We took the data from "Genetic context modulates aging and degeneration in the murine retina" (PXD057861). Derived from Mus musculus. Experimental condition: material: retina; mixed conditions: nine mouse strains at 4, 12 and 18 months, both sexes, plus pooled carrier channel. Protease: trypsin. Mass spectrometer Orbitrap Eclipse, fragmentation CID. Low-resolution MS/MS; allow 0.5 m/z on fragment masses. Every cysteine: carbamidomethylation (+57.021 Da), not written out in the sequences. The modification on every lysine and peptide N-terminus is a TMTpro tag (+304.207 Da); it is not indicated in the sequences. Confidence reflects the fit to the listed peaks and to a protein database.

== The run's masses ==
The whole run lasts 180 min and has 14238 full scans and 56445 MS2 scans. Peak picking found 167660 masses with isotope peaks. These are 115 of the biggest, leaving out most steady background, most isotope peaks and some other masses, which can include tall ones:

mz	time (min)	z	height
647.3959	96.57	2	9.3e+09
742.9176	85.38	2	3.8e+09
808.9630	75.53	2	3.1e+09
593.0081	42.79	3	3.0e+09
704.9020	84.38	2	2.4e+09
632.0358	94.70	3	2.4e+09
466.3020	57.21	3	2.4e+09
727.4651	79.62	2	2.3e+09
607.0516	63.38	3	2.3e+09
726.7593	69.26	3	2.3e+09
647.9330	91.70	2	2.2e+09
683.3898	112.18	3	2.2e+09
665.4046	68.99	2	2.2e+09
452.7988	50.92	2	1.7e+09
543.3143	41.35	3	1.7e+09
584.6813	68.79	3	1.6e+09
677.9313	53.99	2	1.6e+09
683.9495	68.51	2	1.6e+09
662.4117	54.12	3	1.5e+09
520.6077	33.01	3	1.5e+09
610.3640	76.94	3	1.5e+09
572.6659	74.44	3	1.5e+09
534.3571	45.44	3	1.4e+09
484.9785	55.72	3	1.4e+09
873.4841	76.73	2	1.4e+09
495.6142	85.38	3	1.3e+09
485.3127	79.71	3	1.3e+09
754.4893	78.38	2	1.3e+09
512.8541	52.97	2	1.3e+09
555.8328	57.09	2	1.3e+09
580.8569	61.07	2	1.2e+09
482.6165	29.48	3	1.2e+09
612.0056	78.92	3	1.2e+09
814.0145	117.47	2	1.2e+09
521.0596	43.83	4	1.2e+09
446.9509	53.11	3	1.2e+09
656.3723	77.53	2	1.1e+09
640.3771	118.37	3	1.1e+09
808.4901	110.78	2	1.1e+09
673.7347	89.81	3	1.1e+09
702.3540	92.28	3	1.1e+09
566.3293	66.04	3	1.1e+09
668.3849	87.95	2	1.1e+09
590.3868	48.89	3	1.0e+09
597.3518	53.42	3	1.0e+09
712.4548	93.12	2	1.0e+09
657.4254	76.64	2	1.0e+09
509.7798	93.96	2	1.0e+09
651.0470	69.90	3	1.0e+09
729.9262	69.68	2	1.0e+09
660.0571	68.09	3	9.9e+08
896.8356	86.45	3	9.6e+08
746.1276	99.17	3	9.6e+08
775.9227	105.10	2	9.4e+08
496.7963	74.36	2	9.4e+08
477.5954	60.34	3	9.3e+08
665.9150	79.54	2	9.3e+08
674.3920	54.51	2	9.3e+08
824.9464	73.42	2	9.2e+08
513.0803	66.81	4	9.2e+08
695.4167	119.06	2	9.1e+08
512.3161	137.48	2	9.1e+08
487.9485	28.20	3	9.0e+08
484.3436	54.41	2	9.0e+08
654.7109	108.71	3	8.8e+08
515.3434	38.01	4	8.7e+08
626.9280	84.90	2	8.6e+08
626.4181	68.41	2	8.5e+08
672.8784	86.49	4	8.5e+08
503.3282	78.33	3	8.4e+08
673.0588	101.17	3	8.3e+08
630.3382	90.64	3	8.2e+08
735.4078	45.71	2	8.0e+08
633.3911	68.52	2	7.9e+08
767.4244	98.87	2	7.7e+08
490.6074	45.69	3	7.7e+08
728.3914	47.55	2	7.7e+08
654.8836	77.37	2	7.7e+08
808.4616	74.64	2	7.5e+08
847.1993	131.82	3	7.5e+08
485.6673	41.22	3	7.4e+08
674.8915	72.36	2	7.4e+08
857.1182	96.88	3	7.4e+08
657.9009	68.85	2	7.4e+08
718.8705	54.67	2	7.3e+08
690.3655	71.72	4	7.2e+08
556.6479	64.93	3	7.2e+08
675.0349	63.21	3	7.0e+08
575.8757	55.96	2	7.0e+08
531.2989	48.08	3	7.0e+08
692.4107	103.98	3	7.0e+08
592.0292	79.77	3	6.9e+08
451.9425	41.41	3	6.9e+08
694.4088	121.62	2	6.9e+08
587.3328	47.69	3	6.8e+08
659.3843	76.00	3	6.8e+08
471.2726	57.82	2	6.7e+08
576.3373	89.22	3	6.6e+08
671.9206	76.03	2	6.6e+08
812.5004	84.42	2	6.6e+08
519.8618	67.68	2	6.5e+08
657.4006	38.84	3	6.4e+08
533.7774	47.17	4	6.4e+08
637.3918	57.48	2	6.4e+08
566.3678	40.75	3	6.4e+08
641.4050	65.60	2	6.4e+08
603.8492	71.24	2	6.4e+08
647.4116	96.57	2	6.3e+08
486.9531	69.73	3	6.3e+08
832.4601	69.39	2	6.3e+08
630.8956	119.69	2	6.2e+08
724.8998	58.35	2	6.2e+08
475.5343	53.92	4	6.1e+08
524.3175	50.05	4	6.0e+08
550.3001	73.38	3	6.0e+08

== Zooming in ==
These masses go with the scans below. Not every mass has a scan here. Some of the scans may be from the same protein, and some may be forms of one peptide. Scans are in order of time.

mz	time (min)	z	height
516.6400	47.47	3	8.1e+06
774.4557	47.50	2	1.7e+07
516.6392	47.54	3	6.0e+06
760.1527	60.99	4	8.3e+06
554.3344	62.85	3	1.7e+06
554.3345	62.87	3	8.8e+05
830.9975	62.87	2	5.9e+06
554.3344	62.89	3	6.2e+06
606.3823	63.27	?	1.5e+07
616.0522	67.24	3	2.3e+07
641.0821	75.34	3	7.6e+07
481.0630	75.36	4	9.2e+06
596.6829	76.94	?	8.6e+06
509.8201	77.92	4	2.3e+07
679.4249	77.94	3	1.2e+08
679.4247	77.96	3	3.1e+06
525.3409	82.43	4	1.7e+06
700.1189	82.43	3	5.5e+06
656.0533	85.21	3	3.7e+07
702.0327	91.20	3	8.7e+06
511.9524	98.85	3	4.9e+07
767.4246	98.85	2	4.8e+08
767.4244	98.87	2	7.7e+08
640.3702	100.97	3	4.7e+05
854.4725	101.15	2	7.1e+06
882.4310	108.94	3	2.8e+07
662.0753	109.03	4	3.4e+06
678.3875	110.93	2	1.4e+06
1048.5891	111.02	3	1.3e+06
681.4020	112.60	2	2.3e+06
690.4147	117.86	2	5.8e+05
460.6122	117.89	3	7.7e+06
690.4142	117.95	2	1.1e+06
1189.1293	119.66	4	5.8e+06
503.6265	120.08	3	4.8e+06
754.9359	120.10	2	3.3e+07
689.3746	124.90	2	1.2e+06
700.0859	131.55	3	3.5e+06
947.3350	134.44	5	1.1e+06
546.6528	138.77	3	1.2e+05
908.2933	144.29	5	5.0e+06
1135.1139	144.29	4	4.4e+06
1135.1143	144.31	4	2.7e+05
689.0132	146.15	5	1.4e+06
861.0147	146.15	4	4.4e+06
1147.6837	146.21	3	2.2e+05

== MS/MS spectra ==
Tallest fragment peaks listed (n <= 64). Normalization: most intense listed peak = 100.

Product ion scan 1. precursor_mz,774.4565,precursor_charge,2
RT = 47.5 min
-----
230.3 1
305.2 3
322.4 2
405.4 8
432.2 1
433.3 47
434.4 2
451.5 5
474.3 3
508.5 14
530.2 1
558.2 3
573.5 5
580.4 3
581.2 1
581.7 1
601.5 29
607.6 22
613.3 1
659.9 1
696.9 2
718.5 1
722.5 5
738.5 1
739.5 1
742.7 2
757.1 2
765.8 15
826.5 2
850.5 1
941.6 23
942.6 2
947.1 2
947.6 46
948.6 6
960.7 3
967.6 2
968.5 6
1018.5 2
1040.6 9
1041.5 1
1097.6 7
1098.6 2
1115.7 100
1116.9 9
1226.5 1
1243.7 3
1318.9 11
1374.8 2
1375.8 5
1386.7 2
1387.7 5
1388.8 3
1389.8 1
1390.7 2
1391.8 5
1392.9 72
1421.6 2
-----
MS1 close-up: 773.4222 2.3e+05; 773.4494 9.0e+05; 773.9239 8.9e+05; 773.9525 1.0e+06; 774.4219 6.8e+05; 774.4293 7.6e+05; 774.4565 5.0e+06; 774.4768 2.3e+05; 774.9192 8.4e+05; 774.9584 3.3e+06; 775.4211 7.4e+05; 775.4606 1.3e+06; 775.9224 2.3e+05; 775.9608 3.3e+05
Best match: QPAPQDVGK
Estimated probability: 99%
Other contenders: none
From: S-arrestin (Sag, P20443)
Fragment assignments: y(8) at 1115.7; b(1) at 433.3; y(6) at 947.6; b(3) at 601.5; b(6) at 941.6; y(3) at 607.6; precursor-H2O²⁺ at 765.8; y(2) at 508.5; b(7) at 1040.6; a(1) at 405.4; b(8) at 1097.6; y(6) isotope at 948.6; y(4) at 722.5; y(1) at 451.5; a(3) at 573.5; y(8)²⁺ at 558.2; y(6)²⁺ at 474.3; b(5) at 826.5; b(6) isotope at 942.6; b(7) isotope at 1041.5

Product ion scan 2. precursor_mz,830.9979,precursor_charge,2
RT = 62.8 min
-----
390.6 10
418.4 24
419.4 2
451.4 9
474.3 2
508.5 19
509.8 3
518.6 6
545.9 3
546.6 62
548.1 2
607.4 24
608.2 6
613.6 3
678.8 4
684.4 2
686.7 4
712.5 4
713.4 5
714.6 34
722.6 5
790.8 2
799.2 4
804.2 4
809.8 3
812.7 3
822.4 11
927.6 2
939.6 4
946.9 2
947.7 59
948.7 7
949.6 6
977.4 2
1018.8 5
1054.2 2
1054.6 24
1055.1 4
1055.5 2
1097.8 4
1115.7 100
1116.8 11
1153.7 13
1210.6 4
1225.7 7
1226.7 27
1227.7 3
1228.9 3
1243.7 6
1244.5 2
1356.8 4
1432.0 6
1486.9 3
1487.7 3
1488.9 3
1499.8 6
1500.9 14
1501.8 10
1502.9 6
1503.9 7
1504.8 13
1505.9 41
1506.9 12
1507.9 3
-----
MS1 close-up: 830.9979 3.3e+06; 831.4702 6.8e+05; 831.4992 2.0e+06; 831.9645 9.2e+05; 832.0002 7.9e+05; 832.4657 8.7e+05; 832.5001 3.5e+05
Compared with scan 1, the neutral mass is about 113.08 Da heavier. Shared peaks include scan 1's y(1), y(2), y(3), y(4), y(6) and y(8). Shifted by that mass: scan 1's b(1) to 546.6 (b(2) here), b(3) to 714.6 (b(4) here), b(5) to 939.6 (b(6) here), b(6) to 1054.6 (b(7) here), b(7) to 1153.7 (b(8) here).
Best match: LQPAPQDVGK
Estimated probability: 99%
Other contenders: none
From: S-arrestin (Sag, P20443)
Fragment assignments: y(8) at 1115.7; b(2) at 546.6; y(6) at 947.7; b(4) at 714.6; y(9)-NH3 at 1226.7; b(1) at 418.4; y(3) at 607.4; b(7) at 1054.6; y(2) at 508.5; b(8) at 1153.7; y(8) isotope at 1116.8; y(1) at 451.4; y(6) isotope at 948.7; y(9) at 1243.7; a(2) at 518.6; y(7) at 1018.8; y(4) at 722.6; a(4) at 686.7; b(6) at 939.6; y(8)-H2O at 1097.8; b(9) at 1210.6; y(9)-NH3 isotope at 1227.7; b(1) isotope at 419.4

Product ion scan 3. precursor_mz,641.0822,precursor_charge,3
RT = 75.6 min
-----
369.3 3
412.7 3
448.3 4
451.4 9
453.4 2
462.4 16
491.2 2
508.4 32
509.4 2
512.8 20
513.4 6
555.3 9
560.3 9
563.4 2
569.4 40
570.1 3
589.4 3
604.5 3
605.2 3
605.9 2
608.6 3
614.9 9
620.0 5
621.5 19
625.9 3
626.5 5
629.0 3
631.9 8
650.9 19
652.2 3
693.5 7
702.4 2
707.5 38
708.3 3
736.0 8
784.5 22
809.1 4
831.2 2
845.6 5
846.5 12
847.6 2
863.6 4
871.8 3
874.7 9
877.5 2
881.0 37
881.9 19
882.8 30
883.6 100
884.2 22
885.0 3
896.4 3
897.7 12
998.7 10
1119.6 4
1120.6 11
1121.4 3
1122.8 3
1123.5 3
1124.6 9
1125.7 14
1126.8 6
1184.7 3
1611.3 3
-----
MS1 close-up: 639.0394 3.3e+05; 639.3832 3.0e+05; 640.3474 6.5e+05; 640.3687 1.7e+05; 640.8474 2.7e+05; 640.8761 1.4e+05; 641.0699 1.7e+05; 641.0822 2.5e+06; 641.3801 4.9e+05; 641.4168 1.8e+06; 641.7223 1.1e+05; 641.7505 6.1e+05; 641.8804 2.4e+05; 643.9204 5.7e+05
Best match: KSVTIYLGK
Estimated probability: 99%
Other contenders: none
From: S-arrestin (Sag, P20443)
Fragment assignments: b(5)²⁺ at 569.4; b(7)²⁺ at 707.5; y(2) at 508.4; y(4) at 784.5; b(4)²⁺ at 512.8; y(3) at 621.5; b(6)²⁺ at 650.9; b(3)²⁺ at 462.4; y(5) at 897.7; y(6) at 998.7; b(5)-H2O²⁺ at 560.3; y(1) at 451.4; b(8)²⁺ at 736.0; y(3)-NH3 at 604.5; y(8) at 1184.7; b(1)²⁺ at 369.3; y(2) isotope at 509.4

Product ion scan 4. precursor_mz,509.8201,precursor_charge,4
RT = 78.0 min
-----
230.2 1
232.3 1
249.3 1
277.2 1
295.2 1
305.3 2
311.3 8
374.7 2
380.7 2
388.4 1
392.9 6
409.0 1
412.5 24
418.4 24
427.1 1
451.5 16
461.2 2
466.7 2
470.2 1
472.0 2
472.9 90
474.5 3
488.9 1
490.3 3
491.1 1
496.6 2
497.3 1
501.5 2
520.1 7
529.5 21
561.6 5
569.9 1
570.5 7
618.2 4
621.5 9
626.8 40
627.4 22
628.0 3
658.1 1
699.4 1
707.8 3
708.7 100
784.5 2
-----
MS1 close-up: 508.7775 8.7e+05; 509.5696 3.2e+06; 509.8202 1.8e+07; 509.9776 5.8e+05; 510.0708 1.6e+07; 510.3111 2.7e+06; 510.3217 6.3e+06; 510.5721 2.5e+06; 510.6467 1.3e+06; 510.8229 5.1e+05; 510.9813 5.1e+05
Relative to scan 3, the neutral mass is about 115.03 Da heavier. Shared peaks include scan 3's y(1) and y(3). Moved by the same mass, divided by the ion's charge: that scan's b(3)²⁺ to 520.1 (b(4)²⁺ here), b(4)²⁺ to 570.5 (b(5)²⁺ here), b(5)²⁺ to 626.8 (b(6)²⁺ here), b(6)²⁺ to 708.7 (b(7)²⁺ here).
Best match: DKSVTIYLGK
Estimated probability: 99%
Other contenders: none
From: S-arrestin (Sag, P20443)
Fragment assignments: b(7)²⁺ at 708.7; b(6)²⁺ at 626.8; y(1) at 451.5; y(3) at 621.5; y(3)²⁺ at 311.3; b(5)²⁺ at 570.5; b(4)²⁺ at 520.1; y(4)²⁺ at 392.9; y(2)-H2O at 490.3

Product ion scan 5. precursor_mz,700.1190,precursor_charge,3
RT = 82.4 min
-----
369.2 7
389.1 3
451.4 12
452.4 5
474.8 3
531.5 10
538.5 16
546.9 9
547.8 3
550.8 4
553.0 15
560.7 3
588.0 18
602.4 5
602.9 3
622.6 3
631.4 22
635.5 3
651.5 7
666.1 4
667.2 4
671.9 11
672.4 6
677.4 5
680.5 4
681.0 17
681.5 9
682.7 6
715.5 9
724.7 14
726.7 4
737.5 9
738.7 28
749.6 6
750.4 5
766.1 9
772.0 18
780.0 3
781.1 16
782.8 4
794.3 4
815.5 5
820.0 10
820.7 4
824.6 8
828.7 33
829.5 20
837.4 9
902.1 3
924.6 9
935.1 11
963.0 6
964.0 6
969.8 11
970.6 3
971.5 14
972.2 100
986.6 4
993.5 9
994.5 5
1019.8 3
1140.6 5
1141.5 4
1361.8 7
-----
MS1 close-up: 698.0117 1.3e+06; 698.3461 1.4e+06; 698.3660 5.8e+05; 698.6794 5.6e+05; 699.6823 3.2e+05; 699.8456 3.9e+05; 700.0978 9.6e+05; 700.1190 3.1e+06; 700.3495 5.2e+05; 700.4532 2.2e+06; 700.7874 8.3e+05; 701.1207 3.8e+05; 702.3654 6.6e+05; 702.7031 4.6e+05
Best match: KPLNLSVSLSK
Estimated probability: 99%
Other contenders: none
From: S-arrestin (Sag, P20443)
Fragment assignments: y(4) at 738.7; b(6)²⁺ at 631.4; b(9)-H2O²⁺ at 772.0; b(5)²⁺ at 588.0; b(7)²⁺ at 681.0; y(2) at 538.5; b(9)²⁺ at 781.1; b(8)²⁺ at 724.7; y(1) at 451.4; b(7)-H2O²⁺ at 671.9; b(4)²⁺ at 531.5; y(5) at 837.4; b(1) at 737.5; b(8)-H2O²⁺ at 715.5; y(6) at 924.6; b(10)²⁺ at 824.6; y(10) at 1361.8; y(3) at 651.5

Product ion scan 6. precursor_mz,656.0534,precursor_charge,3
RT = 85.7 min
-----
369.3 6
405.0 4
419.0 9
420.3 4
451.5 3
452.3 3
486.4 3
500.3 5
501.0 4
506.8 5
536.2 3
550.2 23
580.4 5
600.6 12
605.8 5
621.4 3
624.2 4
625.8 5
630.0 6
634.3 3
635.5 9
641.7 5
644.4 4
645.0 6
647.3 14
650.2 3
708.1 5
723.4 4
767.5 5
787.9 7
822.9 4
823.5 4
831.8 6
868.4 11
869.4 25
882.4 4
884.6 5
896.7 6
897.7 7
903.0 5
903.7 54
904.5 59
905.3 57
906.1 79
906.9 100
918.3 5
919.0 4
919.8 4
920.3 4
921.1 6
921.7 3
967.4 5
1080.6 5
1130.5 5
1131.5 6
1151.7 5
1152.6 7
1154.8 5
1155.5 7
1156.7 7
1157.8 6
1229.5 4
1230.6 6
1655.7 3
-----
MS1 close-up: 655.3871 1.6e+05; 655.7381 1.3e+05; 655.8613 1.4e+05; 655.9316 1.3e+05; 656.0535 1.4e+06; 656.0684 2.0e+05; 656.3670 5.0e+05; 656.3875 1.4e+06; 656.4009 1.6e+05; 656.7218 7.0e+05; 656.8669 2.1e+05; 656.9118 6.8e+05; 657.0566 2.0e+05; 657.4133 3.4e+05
Best match: KVYVTLTCAFR
Estimated probability: 90%
Other contenders: none
From: S-arrestin (Sag, P20443)
Fragment assignments: b(4)²⁺ at 550.2; b(5)²⁺ at 600.6; y(7) at 868.4; b(2)²⁺ at 419.0; b(10)²⁺ at 896.7; b(1)²⁺ at 369.3; b(3)²⁺ at 500.3; y(6) at 767.5; y(8) at 967.4; b(4)-H2O at 1080.6; y(9) at 1130.5; y(10) at 1229.5; b(9)²⁺ at 822.9; y(4)-NH3 at 536.2

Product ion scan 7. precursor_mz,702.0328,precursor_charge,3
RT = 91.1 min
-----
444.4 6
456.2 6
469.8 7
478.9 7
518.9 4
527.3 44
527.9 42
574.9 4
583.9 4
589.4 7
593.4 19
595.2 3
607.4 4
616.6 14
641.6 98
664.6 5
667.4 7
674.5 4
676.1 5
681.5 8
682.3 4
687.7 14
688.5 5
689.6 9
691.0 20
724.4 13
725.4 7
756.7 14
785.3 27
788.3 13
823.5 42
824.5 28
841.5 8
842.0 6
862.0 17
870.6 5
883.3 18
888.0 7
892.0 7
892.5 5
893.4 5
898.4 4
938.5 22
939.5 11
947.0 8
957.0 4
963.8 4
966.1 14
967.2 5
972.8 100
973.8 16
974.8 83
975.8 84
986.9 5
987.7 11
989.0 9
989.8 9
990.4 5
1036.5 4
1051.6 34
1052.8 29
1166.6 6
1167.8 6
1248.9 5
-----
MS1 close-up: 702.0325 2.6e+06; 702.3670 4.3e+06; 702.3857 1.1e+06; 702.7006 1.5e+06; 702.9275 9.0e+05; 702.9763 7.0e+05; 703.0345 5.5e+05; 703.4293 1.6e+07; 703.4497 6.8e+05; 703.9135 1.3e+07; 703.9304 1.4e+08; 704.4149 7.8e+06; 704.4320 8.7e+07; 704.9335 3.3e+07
Best match: RYGQEDIDVMGLTFR
Estimated probability: 99%
Other contenders: none
From: S-arrestin (Sag, P20443)
Fragment assignments: b(8)²⁺ at 641.6; b(6)²⁺ at 527.3; y(7) at 823.5; y(9) at 1051.6; y(7) isotope at 824.5; b(11)²⁺ at 785.3; y(8) or b(5) at 938.5; b(9)²⁺ at 691.0; y(5) at 593.4; b(10)²⁺ at 756.7; y(6) at 724.4; b(12)²⁺ at 841.5; b(3) at 681.5; b(13)²⁺ at 892.0; y(6) isotope at 725.4; b(3) isotope at 682.3; b(2)-NH3 at 607.4; b(6)-NH3 at 1036.5

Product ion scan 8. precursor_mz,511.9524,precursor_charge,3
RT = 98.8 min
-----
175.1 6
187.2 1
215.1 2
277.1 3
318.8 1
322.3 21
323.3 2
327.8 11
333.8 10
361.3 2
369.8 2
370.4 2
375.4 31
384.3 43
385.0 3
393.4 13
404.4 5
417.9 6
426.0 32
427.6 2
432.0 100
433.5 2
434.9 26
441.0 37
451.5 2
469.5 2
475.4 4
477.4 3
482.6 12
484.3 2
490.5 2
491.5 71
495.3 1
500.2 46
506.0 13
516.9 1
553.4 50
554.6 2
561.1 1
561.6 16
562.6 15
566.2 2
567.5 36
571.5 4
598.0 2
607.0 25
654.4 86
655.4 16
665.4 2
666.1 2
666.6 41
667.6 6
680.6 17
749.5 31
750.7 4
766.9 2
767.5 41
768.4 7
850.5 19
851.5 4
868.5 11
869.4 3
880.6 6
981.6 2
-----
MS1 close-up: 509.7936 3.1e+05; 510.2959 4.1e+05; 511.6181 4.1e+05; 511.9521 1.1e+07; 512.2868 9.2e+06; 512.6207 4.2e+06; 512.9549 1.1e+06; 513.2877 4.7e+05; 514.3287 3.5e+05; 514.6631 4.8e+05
Against scan 6, the neutral mass is about 432.30 Da lighter. The peaks in common include that scan's y(6) and y(7). Moved by the same mass, divided by the ion's charge: scan 6's b(4)²⁺ to 333.8 (b(3)²⁺ here), b(9)²⁺ to 607.0 (b(8)²⁺ here), b(10)²⁺ to 680.6 (b(9)²⁺ here).
Best match: VYVTLTCAFR
Estimated probability: 99%
Other contenders: none
From: S-arrestin (Sag, P20443) (or a close relative)
Fragment assignments: b(5)-H2O²⁺ at 432.0; y(5) at 654.4; b(6)²⁺ at 491.5; y(4) at 553.4; y(6)²⁺ at 384.3; y(6) at 767.5; b(3) at 666.6; b(5)²⁺ at 441.0; b(2) at 567.5; b(4)-H2O at 749.5; y(3)-H2O or y(6)-H2O²⁺ at 375.4; y(7)²⁺ at 434.9; b(8)²⁺ at 607.0; y(2) at 322.3; y(7)-H2O at 850.5; b(9)²⁺ at 680.6; y(5) isotope at 655.4; precursor-H2O³⁺ at 506.0; y(3) at 393.4; b(6)-H2O²⁺ at 482.6; y(5)²⁺ at 327.8; y(7) at 868.5; b(3)²⁺ at 333.8; y(6) isotope at 768.4; b(3) isotope at 667.6; b(5) at 880.6; y(1) at 175.1; b(1) at 404.4; b(4)-H2O isotope at 750.7; b(7)²⁺ at 571.5; y(8)-H2O²⁺ at 475.4; y(4)²⁺ at 277.1; y(7) isotope at 869.4; y(8)²⁺ at 484.3; b(6) at 981.6

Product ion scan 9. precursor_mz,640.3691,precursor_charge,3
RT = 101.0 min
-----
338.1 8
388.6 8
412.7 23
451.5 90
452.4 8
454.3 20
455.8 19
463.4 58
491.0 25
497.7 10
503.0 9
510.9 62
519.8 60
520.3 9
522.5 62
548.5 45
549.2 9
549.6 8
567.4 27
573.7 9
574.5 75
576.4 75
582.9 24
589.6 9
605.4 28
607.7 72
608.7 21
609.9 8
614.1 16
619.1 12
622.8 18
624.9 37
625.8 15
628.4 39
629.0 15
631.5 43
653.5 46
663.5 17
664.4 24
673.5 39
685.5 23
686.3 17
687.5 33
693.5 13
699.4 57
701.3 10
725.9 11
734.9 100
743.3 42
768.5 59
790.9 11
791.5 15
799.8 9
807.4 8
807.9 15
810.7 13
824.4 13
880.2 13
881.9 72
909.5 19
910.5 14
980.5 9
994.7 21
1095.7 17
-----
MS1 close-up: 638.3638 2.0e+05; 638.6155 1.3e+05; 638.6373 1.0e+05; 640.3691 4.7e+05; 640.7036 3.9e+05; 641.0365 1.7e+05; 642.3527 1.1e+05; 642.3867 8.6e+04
Best match: PGDLHTLLDMAK
Estimated probability: 99%
Other contenders: none
From: Pre-rRNA-processing protein TSR1 homolog (Tsr1, Q5SWD9)
Fragment assignments: b(11)²⁺ at 734.9; y(1) at 451.5; b(8)²⁺ at 576.4; b(3) at 574.5; b(7)-H2O²⁺ at 510.9; y(2) at 522.5; b(7)²⁺ at 519.8; y(4) at 768.5; b(6)²⁺ at 463.4; b(10)²⁺ at 699.4; y(3) at 653.5; y(7)²⁺ at 548.5; y(9)²⁺ at 673.5; b(4) at 687.5; y(6) at 994.7; b(6)-H2O²⁺ at 454.3; y(1) isotope at 452.4

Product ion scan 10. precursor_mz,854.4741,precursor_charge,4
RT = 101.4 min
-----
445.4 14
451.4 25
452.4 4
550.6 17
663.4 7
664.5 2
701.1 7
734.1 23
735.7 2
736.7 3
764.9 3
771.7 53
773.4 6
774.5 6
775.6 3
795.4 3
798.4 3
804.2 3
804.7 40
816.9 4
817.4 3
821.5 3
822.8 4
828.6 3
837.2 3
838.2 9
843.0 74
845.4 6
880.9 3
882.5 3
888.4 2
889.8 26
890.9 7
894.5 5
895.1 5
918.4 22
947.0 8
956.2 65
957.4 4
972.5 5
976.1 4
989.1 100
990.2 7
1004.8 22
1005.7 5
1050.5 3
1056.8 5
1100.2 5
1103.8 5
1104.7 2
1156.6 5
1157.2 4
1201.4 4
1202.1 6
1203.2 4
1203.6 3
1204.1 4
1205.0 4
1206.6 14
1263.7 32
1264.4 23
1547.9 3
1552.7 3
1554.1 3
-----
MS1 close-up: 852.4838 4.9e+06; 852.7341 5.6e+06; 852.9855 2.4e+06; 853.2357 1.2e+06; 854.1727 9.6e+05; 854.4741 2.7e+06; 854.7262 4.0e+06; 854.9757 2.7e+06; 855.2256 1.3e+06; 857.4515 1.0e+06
Best match: RDYVDHVSQVEPVDGVVLVDPELVK
Estimated probability: 99%
Other contenders: none
From: S-arrestin (Sag, P20443)
Fragment assignments: b(24)³⁺ at 989.1; b(20)³⁺ at 843.0; b(23)³⁺ at 956.2; b(18)³⁺ at 771.7; b(19)³⁺ at 804.7; b(20)²⁺ at 1263.7; y(5) at 889.8; y(1) at 451.4; b(17)³⁺ at 734.1; y(6) at 1004.8; b(22)³⁺ at 918.4; y(2) at 550.6; b(19)²⁺ at 1206.6; y(5)²⁺ at 445.4; y(5) isotope at 890.9; b(17)²⁺ at 1100.2; y(6) isotope at 1005.7; b(14)²⁺ at 972.5; y(7) at 1103.8; b(18)²⁺ at 1156.6; y(1) isotope at 452.4; y(7) isotope at 1104.7

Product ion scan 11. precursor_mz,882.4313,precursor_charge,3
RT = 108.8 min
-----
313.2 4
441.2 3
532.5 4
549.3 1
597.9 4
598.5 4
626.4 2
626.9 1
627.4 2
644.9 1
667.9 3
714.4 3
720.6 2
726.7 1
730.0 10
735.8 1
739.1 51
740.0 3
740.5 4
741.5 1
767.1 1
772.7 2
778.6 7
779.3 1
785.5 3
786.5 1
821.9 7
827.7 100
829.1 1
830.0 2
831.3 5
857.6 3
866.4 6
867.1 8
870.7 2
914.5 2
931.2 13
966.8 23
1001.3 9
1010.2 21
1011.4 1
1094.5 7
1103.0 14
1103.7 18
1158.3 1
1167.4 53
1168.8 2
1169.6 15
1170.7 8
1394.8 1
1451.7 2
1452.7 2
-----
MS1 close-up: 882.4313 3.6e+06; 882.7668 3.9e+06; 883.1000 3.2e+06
Best match: VQHAPPEMGPQPSAEASWQFF
Estimated probability: 99%
Other contenders: none
From: S-arrestin (Sag, P20443)
Fragment assignments: b(19)²⁺ at 1167.4; b(11)²⁺ at 739.1; b(16)²⁺ at 966.8; b(17)²⁺ at 1010.2; y(10) at 1169.6; b(18)²⁺ at 1103.0; b(15)²⁺ at 931.2; b(11)-H2O²⁺ at 730.0; b(17)-H2O²⁺ or b(17)-NH3²⁺ at 1001.3; y(10) isotope at 1170.7; b(12)-H2O²⁺ at 778.6; b(13)-H2O²⁺ at 821.9; b(14)²⁺ at 866.4; b(8)²⁺ at 597.9; b(4) at 740.5; y(2) at 313.2; y(3) at 441.2; y(6) at 785.5; b(14)-H2O²⁺ at 857.6; y(5) at 714.4; y(4) at 627.4; b(9)²⁺ at 626.4; y(7) at 914.5; y(13) at 1451.7; b(4) isotope at 741.5; y(6) isotope at 786.5; y(12) at 1394.8

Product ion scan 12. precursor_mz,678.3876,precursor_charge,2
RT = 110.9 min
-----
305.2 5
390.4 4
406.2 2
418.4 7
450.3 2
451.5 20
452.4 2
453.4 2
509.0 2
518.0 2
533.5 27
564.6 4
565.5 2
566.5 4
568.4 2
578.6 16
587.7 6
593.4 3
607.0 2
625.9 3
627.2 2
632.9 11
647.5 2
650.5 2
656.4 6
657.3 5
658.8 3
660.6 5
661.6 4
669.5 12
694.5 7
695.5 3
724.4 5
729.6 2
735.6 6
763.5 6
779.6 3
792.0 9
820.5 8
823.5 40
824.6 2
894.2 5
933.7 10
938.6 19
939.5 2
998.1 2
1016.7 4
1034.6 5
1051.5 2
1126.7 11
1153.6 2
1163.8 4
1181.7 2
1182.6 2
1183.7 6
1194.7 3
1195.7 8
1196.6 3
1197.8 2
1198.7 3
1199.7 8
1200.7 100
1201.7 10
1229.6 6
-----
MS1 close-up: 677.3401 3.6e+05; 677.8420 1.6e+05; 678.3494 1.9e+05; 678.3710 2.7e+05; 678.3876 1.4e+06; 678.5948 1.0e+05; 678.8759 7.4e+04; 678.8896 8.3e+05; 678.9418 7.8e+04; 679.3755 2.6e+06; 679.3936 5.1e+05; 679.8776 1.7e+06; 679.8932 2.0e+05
Against scan 7, the neutral mass is about 748.32 Da lighter. Shared peaks include scan 7's y(5), y(6) and y(7).
Best match: IDVMGLTFR
Estimated probability: 99%
Other contenders: none
From: S-arrestin (Sag, P20443)
Fragment assignments: y(7) at 823.5; b(2) at 533.5; y(8) at 938.6; precursor-H2O²⁺ at 669.5; b(6) at 933.7; b(5) at 820.5; b(1) at 418.4; a(4) at 735.6; b(4) at 763.5; b(7) at 1034.6; y(6) at 724.4; y(2)-NH3 at 305.2; b(7)-H2O at 1016.7; b(8)-H2O at 1163.8; a(1) at 390.4; y(5) at 593.4; y(8) isotope at 939.5; y(7) isotope at 824.6; b(8) at 1181.7

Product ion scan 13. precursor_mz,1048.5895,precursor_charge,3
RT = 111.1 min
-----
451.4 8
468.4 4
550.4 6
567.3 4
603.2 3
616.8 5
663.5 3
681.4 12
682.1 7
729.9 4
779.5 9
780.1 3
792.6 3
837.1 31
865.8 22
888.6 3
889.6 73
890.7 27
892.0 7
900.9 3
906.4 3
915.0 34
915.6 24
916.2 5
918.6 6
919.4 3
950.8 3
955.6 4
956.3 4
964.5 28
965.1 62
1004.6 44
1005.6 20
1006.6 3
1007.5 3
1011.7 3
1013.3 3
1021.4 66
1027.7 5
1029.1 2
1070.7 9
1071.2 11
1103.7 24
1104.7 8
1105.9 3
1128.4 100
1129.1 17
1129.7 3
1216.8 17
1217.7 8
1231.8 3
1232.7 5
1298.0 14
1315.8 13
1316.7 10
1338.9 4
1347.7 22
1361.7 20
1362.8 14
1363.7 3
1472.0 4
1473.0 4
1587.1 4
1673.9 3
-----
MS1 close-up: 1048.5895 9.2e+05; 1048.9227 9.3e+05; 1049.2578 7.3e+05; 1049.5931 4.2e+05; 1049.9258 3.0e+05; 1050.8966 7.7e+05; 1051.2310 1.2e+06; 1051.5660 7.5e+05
Relative to scan 10, this peptide measures about 271.12 Da lighter. Recurring here: scan 10's y(1), y(2), y(5), y(6) and y(7). Shifted by that mass, divided by the ion's charge: scan 10's b(14)²⁺ to 837.1 (b(12)²⁺ here), b(17)²⁺ to 964.5 (b(15)²⁺ here), b(18)²⁺ to 1021.4 (b(16)²⁺ here), b(20)²⁺ to 1128.4 (b(18)²⁺ here).
Best match: YVDHVSQVEPVDGVVLVDPELVK
Estimated probability: 99%
Other contenders: none
From: S-arrestin (Sag, P20443)
Fragment assignments: b(18)²⁺ at 1128.4; y(5) at 889.6; b(16)²⁺ at 1021.4; y(6) at 1004.6; b(14)²⁺ at 915.0; b(12)²⁺ at 837.1; b(15)²⁺ at 964.5; y(5) isotope at 890.7; y(7) at 1103.7; b(22)²⁺ at 1347.7; b(13)²⁺ at 865.8; b(9) at 1361.7; y(8) at 1216.8; b(9) isotope at 1362.8; b(21)²⁺ at 1298.0; y(9) at 1315.8; b(9)²⁺ at 681.4; y(9) isotope at 1316.7; b(11)²⁺ at 779.5; y(1) at 451.4; y(8) isotope at 1217.7; y(14)²⁺ at 892.0; y(2) at 550.4; b(5) at 918.6; b(8) at 1232.7; b(8)²⁺ at 616.8; y(11) isotope at 1473.0; y(11) at 1472.0; b(10)²⁺ at 729.9; b(15)-H2O²⁺ at 955.6; b(1) at 468.4; y(12) at 1587.1; y(3) at 663.5; y(20)²⁺ at 1231.8; y(4) at 792.6

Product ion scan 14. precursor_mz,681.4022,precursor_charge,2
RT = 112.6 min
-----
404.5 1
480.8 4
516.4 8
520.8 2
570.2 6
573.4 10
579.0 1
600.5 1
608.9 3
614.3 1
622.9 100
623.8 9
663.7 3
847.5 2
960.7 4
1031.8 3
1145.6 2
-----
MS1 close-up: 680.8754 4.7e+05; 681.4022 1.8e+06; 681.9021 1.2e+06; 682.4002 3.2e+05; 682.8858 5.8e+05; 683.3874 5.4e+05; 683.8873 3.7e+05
Best match: VSVEQIANVV
Estimated probability: 90%
Other contenders: none
From: S-arrestin (Sag, P20443)
Fragment assignments: b(3)-NH3 at 573.4; b(6) at 960.7; b(7) at 1031.8; b(5) at 847.5; b(1) at 404.5

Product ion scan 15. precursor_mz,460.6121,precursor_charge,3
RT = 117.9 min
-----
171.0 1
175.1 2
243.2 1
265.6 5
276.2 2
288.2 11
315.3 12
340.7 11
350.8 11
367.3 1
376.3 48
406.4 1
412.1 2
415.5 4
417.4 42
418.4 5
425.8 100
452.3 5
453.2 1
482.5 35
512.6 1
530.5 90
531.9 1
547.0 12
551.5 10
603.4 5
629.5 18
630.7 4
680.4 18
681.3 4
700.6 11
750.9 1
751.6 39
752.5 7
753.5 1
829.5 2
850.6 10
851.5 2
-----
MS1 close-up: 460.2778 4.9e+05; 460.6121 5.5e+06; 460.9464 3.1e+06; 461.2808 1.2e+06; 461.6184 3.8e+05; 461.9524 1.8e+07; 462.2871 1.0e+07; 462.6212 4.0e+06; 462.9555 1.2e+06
Best match: FVEAVLELR
Estimated probability: 99%
Other contenders: none
From: Core histone macro-H2A.1 (Macroh2a1, Q9QZQ8)
Fragment assignments: b(5)²⁺ at 425.8; y(4) at 530.5; b(4)²⁺ at 376.3; y(3) at 417.4; b(4) at 751.6; b(6)²⁺ at 482.5; y(5) at 629.5; b(3) at 680.4; y(5)²⁺ at 315.3; b(7)²⁺ at 547.0; y(6) at 700.6; y(2) at 288.2; b(3)²⁺ at 340.7; y(6)²⁺ at 350.8; b(5) at 850.6; b(2) at 551.5; b(4) isotope at 752.5; b(1) at 452.3; y(4)²⁺ at 265.6; b(8)²⁺ at 603.4; y(3) isotope at 418.4; b(3) isotope at 681.3; y(7)²⁺ at 415.5; b(5) isotope at 851.5; y(1) at 175.1; b(1) isotope at 453.2

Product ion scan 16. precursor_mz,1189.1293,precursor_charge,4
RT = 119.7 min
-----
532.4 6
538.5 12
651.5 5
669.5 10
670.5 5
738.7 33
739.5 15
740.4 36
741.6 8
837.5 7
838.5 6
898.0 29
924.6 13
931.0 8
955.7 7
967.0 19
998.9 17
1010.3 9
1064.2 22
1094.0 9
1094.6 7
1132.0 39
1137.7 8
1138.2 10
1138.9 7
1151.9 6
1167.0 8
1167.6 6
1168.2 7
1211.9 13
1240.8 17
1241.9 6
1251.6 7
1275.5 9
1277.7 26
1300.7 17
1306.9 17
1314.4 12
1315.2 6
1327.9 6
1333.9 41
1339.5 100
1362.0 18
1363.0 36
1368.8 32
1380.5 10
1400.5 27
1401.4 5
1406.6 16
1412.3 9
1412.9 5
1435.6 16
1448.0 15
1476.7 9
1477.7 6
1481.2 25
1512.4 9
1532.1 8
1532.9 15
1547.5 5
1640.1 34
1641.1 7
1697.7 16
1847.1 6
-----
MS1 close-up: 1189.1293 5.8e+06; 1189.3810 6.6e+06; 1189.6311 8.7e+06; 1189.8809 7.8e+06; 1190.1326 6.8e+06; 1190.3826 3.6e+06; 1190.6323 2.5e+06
Compared with scan 11, the neutral mass is about 2108.22 Da heavier. Recurring here: scan 11's b(4), b(15)²⁺, b(17)²⁺ and b(19)²⁺.
Best match: VQHAPPEMGPQPSAEASWQFFMSDKPLNLSVSLSK
Estimated probability: 99%
Other contenders: none
From: S-arrestin (Sag, P20443)
Fragment assignments: b(25)³⁺ at 1132.0; b(4) at 740.4; y(4) at 738.7; y(11)²⁺ at 898.0; b(29)³⁺ at 1277.7; y(14)²⁺ at 1064.2; y(10) at 1362.0; y(13)²⁺ at 998.9; b(20)²⁺ at 1240.8; y(6) at 924.6; b(21)²⁺ at 1314.4; y(2) at 538.5; b(3) at 669.5; b(11) at 1476.7; b(17)²⁺ at 1010.3; y(17)²⁺ at 1275.5; y(15)²⁺ at 1137.7; b(4) isotope at 741.6; b(15)²⁺ at 931.0; b(9) at 1251.6; b(19)²⁺ at 1167.6; b(11) isotope at 1477.7; y(8) at 1151.9; y(22)²⁺ at 1547.5; b(3) isotope at 670.5

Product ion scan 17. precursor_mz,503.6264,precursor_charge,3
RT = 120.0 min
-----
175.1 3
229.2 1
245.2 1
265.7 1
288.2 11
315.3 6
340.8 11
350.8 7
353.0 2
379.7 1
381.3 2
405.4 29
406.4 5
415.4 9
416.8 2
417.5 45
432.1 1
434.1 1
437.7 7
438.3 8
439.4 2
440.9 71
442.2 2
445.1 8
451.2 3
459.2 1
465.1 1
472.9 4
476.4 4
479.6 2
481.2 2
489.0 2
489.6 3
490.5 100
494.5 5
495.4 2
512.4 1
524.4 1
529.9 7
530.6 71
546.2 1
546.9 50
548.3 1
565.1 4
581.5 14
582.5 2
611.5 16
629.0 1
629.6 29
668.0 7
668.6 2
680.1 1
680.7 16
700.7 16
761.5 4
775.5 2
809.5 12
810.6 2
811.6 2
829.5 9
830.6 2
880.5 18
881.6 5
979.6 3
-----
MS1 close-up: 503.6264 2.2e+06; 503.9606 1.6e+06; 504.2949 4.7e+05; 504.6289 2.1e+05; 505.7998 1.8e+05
Compared with scan 15, this peptide measures about 129.04 Da heavier. The peaks in common include scan 15's y(2), y(3), y(4), y(5), y(5)²⁺, y(6), y(6)²⁺ and y(7)²⁺. Shifted by that mass, divided by the ion's charge: that scan's b(1) to 581.5 (b(2) here), b(2) to 680.7 (b(3) here), b(3) to 809.5 (b(4) here), b(3)²⁺ to 405.4 (b(4)²⁺ here), b(4) to 880.5 (b(5) here).
Best match: EFVEAVLELR
Estimated probability: 99%
Other contenders: none
From: Core histone macro-H2A.1 (Macroh2a1, Q9QZQ8)
Fragment assignments: b(6)²⁺ at 490.5; b(5)²⁺ at 440.9; y(4) at 530.6; b(7)²⁺ at 546.9; y(3) at 417.5; b(4)²⁺ at 405.4; y(5) at 629.6; b(5) at 880.5; b(3) at 680.7; y(6) at 700.7; b(8)²⁺ or y(5)-H2O at 611.5; b(2) at 581.5; b(4) at 809.5; y(2) at 288.2; b(3)²⁺ at 340.8; y(7)²⁺ at 415.4; y(7) at 829.5; y(6)²⁺ at 350.8; b(9)²⁺ at 668.0; y(5)²⁺ at 315.3; b(5) isotope at 881.6; b(6) at 979.6; b(4) isotope at 810.6; b(2) isotope at 582.5; y(7) isotope at 830.6

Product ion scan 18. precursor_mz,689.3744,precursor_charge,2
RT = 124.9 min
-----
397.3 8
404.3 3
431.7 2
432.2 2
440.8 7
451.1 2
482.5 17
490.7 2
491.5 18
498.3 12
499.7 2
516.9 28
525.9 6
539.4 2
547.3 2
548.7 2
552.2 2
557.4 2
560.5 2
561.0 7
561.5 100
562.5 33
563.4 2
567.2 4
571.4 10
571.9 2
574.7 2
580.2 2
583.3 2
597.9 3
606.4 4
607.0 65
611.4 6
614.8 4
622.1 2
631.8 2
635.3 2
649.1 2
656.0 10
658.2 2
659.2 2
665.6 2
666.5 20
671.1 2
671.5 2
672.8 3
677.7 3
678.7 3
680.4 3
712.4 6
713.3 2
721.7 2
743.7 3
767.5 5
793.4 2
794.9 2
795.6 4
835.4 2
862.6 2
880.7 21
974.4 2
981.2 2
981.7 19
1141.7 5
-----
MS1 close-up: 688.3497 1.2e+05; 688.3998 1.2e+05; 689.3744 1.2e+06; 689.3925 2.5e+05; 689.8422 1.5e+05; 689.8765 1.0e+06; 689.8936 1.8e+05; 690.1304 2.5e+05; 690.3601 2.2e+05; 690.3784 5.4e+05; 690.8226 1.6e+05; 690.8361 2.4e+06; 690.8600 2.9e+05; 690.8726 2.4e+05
Compared with scan 8, the neutral mass is about 156.10 Da lighter. Recurring here: scan 8's b(1), b(3), b(5) and b(6). Shifted by that mass: scan 8's y(4) to 397.3 (y(3) here), y(5) to 498.3 (y(4) here), y(6) to 611.4 (y(5) here), y(7) to 712.4 (y(6) here).
Best match: VYVTLTCAF
Estimated probability: 99%
Other contenders: none
From: S-arrestin (Sag, P20443) (or a close relative)
Fragment assignments: b(5) at 880.7; b(3) at 666.5; b(6) at 981.7; y(4) at 498.3; y(3) at 397.3; y(6) at 712.4; y(5) at 611.4; b(4) at 767.5; b(7) at 1141.7; b(1) at 404.3; precursor-H2O²⁺ at 680.4; a(2) at 539.4; y(6) isotope at 713.3

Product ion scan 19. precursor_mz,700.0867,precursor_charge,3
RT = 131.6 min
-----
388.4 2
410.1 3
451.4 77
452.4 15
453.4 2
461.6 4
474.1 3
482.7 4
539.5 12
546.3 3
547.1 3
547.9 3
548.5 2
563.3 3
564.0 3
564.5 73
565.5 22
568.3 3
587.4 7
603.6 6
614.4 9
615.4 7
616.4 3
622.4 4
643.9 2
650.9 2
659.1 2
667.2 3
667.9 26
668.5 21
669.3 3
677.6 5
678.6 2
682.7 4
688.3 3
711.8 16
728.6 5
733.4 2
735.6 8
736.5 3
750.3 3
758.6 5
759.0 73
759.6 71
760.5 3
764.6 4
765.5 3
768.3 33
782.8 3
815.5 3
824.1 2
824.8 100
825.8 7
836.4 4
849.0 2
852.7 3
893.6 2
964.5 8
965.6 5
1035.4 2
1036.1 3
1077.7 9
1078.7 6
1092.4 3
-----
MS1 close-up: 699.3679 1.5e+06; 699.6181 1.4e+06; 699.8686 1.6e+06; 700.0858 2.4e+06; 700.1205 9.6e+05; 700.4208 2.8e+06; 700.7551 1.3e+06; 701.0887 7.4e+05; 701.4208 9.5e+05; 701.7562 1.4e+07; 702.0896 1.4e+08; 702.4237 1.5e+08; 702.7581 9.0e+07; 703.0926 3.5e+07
Best match: MSVLTQLQESLLK
Estimated probability: 99%
Other contenders: none
From: S-arrestin (Sag, P20443)
Fragment assignments: b(12)²⁺ at 824.8; y(1) at 451.4; y(2) at 564.5; b(11)-H2O²⁺ at 759.0; b(11)²⁺ at 768.3; b(9)²⁺ at 667.9; y(2) isotope at 565.5; b(10)²⁺ at 711.8; y(1) isotope at 452.4; b(7)²⁺ at 539.5; b(7) at 1077.7; b(4) at 735.6; b(6) at 964.5; b(7) isotope at 1078.7; y(3) at 677.6; b(6) isotope at 965.6; b(3) at 622.4; y(4) at 764.6; b(4) isotope at 736.5; y(5) at 893.6; y(3) isotope at 678.6

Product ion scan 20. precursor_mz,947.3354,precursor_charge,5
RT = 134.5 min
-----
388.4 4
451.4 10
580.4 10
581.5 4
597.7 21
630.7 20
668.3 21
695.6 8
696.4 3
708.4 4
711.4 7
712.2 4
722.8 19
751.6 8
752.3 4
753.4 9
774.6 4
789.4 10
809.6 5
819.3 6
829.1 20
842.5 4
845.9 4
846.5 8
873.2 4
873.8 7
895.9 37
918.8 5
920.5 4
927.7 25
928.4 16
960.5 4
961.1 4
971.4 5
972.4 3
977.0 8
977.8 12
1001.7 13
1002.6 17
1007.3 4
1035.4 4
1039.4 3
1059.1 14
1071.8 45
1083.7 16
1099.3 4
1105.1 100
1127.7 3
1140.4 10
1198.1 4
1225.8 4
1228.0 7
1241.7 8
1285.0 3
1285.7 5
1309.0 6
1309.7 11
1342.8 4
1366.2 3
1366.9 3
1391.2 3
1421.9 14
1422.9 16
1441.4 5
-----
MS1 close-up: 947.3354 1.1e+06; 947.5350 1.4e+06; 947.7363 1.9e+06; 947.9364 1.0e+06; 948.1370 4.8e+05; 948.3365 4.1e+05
Best match: IKVSVEQIANVVLYSSDYYVKPVASEETQEK
Estimated probability: 99%
Other contenders: none
From: S-arrestin (Sag, P20443)
Fragment assignments: b(21)³⁺ at 1105.1; b(11)²⁺ at 895.9; y(11)²⁺ at 927.7; y(19)²⁺ at 1422.9; y(10) at 1421.9; b(13)²⁺ at 1001.7; b(18)²⁺ at 1309.7; y(2) at 580.4; y(1) at 451.4; y(14)²⁺ at 1140.4; b(9)²⁺ at 789.4; b(8)²⁺ at 753.4; y(12)²⁺ at 977.0; y(10)²⁺ at 711.4; b(17)²⁺ at 1228.0; y(4) at 809.6; y(2) isotope at 581.5; y(8) at 1225.8; y(5)-H2O at 920.5; y(3) at 708.4; y(18)²⁺ at 1366.2; y(17)²⁺ at 1285.0

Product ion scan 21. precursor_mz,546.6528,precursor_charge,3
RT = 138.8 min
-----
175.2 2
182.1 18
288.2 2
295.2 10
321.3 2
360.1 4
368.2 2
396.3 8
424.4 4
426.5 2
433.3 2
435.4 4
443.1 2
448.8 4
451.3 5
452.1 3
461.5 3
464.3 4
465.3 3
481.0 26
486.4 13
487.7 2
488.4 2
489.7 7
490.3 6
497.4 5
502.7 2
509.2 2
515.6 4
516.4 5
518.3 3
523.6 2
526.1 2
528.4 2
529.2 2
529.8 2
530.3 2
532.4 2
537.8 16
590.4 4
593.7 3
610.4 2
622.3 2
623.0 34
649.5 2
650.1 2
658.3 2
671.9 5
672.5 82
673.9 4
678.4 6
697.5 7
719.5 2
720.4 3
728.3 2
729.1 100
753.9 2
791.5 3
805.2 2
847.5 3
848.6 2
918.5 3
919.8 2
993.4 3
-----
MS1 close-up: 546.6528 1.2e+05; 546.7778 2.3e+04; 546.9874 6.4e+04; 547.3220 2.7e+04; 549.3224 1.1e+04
Best match: VSVEQIANVVLY
Estimated probability: 90%
Other contenders: none
From: S-arrestin (Sag, P20443)
Fragment assignments: b(11)²⁺ at 729.1; b(10)²⁺ at 672.5; b(9)²⁺ at 623.0; b(6)²⁺ at 481.0; y(1) at 182.1; y(2) at 295.2; y(7)²⁺ at 396.3; y(6) at 678.4; b(3) at 590.4; y(7) at 791.5; b(5) at 847.5

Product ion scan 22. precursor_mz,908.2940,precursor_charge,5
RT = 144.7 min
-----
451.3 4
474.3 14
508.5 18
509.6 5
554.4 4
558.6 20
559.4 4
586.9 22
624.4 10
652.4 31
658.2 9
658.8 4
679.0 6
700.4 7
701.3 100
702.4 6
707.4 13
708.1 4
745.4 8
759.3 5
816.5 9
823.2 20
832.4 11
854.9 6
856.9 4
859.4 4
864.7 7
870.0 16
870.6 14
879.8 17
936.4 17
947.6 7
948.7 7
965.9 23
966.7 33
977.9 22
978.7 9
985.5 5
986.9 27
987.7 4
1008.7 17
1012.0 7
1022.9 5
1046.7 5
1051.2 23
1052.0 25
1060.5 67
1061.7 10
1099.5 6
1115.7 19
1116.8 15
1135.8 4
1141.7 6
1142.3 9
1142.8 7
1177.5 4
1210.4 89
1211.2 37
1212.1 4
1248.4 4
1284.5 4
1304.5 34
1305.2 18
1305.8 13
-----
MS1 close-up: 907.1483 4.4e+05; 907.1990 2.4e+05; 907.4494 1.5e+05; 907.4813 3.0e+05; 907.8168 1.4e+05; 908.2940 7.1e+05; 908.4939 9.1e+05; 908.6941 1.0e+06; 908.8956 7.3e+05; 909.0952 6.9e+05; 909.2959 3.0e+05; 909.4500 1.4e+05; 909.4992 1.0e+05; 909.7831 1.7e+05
Compared with scan 2, this peptide measures about 2876.45 Da heavier. The peaks in common include that scan's y(1), y(2), y(6) and y(8).
Best match: KLGDNTYPFLLTFPDYLPCSVMLQPAPQDVGK
Estimated probability: 90%
Other contenders: none
From: S-arrestin (Sag, P20443)
Fragment assignments: b(7)²⁺ at 701.3; y(19)²⁺ at 1210.4; b(13)²⁺ at 1060.5; b(17)²⁺ at 1304.5; b(12)²⁺ at 986.9; y(15)²⁺ at 965.9; b(9)²⁺ at 823.2; y(8)²⁺ at 558.6; y(8) at 1115.7; y(2) at 508.5; b(10)²⁺ or a(3) at 879.8; b(11)²⁺ at 936.4; y(8) isotope at 1116.8; y(6)²⁺ at 474.3; y(5)-H2O or b(2)-H2O at 832.4; y(6) at 947.6; y(10)²⁺ at 679.0; y(2) isotope at 509.6; y(1) at 451.3

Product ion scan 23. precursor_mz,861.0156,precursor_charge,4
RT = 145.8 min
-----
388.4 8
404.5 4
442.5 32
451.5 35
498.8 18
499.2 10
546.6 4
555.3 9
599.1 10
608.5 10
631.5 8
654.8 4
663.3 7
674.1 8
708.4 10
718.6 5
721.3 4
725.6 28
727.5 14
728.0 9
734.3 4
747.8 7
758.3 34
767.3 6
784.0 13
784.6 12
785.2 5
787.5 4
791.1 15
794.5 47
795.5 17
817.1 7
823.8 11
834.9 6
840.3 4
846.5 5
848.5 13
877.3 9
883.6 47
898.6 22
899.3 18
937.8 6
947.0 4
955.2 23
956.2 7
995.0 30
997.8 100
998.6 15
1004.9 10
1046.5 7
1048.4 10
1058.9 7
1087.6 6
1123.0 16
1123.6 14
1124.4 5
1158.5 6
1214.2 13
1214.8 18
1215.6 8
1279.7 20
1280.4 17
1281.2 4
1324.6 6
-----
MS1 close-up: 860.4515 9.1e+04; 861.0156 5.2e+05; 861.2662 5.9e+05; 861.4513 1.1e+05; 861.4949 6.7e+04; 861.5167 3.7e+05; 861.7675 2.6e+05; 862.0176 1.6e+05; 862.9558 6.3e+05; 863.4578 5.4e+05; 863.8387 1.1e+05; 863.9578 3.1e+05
Best match: VQVYPPVGAMSVLTQLQESLLKK
Estimated probability: 99%
Other contenders: none
From: S-arrestin (Sag, P20443)
Fragment assignments: y(2) at 883.6; b(4) at 794.5; y(1) at 451.5; b(12)-H2O²⁺ at 758.3; y(2)²⁺ at 442.5; b(16)²⁺ at 995.0; y(11)²⁺ at 955.2; y(10)²⁺ at 898.6; b(21)²⁺ at 1279.7; b(4) isotope at 795.5; b(18)²⁺ at 1123.0; y(7)²⁺ at 727.5; b(20)-H2O²⁺ at 1214.2; y(8)²⁺ at 784.0; b(13)²⁺ at 823.8; b(9)²⁺ at 608.5; y(12)²⁺ at 1004.9; b(11)-H2O²⁺ at 708.4; y(13)²⁺ at 1048.4; y(5)²⁺ at 599.1; b(3) at 631.5; y(19)²⁺ at 1324.6; b(7) at 1087.6

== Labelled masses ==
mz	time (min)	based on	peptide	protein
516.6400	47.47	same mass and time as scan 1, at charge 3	QPAPQDVGK	Sag
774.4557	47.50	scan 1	QPAPQDVGK	Sag
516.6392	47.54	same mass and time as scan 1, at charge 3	QPAPQDVGK	Sag
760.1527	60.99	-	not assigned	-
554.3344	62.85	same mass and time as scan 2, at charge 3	LQPAPQDVGK	Sag
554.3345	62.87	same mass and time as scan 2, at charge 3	LQPAPQDVGK	Sag
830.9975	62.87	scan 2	LQPAPQDVGK	Sag
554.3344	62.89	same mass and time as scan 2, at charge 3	LQPAPQDVGK	Sag
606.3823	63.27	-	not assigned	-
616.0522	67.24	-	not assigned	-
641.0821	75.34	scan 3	KSVTIYLGK	Sag
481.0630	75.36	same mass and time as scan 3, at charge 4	KSVTIYLGK	Sag
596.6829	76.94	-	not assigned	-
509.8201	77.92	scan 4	DKSVTIYLGK	Sag
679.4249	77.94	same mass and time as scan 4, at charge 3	DKSVTIYLGK	Sag
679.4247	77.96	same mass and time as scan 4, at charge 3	DKSVTIYLGK	Sag
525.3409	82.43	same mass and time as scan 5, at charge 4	KPLNLSVSLSK	Sag
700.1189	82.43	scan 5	KPLNLSVSLSK	Sag
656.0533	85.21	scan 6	KVYVTLTCAFR	Sag
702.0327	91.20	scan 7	RYGQEDIDVMGLTFR	Sag
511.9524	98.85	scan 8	VYVTLTCAFR	Sag (or a close relative)
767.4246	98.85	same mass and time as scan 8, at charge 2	VYVTLTCAFR	Sag (or a close relative)
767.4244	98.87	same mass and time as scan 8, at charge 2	VYVTLTCAFR	Sag (or a close relative)
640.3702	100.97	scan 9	PGDLHTLLDMAK	Tsr1
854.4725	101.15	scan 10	RDYVDHVSQVEPVDGVVLVDPELVK	Sag
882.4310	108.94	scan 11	VQHAPPEMGPQPSAEASWQFF	Sag
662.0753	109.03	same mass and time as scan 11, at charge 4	VQHAPPEMGPQPSAEASWQFF	Sag
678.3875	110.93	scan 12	IDVMGLTFR	Sag
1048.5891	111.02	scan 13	YVDHVSQVEPVDGVVLVDPELVK	Sag
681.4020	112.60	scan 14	VSVEQIANVV	Sag
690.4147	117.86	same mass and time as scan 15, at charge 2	FVEAVLELR	Macroh2a1
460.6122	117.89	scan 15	FVEAVLELR	Macroh2a1
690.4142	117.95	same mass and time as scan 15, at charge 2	FVEAVLELR	Macroh2a1
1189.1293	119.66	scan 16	VQHAPPEMGPQPSAEASWQFFMSDKPLNLSVSLSK	Sag
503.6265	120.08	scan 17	EFVEAVLELR	Macroh2a1
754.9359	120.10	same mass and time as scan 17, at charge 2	EFVEAVLELR	Macroh2a1
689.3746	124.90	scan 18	VYVTLTCAF	Sag (or a close relative)
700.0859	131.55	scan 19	MSVLTQLQESLLK	Sag
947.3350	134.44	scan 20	IKVSVEQIANVVLYSSDYYVKPVASEETQEK	Sag
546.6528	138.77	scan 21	VSVEQIANVVLY	Sag
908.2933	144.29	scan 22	KLGDNTYPFLLTFPDYLPCSVMLQPAPQDVGK	Sag
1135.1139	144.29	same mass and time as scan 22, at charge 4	KLGDNTYPFLLTFPDYLPCSVMLQPAPQDVGK	Sag
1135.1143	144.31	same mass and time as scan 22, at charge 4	KLGDNTYPFLLTFPDYLPCSVMLQPAPQDVGK	Sag
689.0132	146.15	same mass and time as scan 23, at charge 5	VQVYPPVGAMSVLTQLQESLLKK	Sag
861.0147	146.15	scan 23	VQVYPPVGAMSVLTQLQESLLKK	Sag
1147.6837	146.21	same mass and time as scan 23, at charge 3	VQVYPPVGAMSVLTQLQESLLKK	Sag

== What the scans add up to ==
- Scans 1, 2, 3, 4, 5, 6, 7, 8, 10, 11, 12, 13, 14, 16, 18, 19, 20, 21, 22 and 23: 20 peptides of S-arrestin (Sag, P20443). These scans cover residues 20-54, 57-81, 89-142, 178-212 and 238-268 of its 403 residues. 2 of the peptides could also come from a close relative.
- Scans 15 and 17: 2 peptides of Core histone macro-H2A.1 (Macroh2a1, Q9QZQ8). These scans cover residues 237-246 of its 369 residues.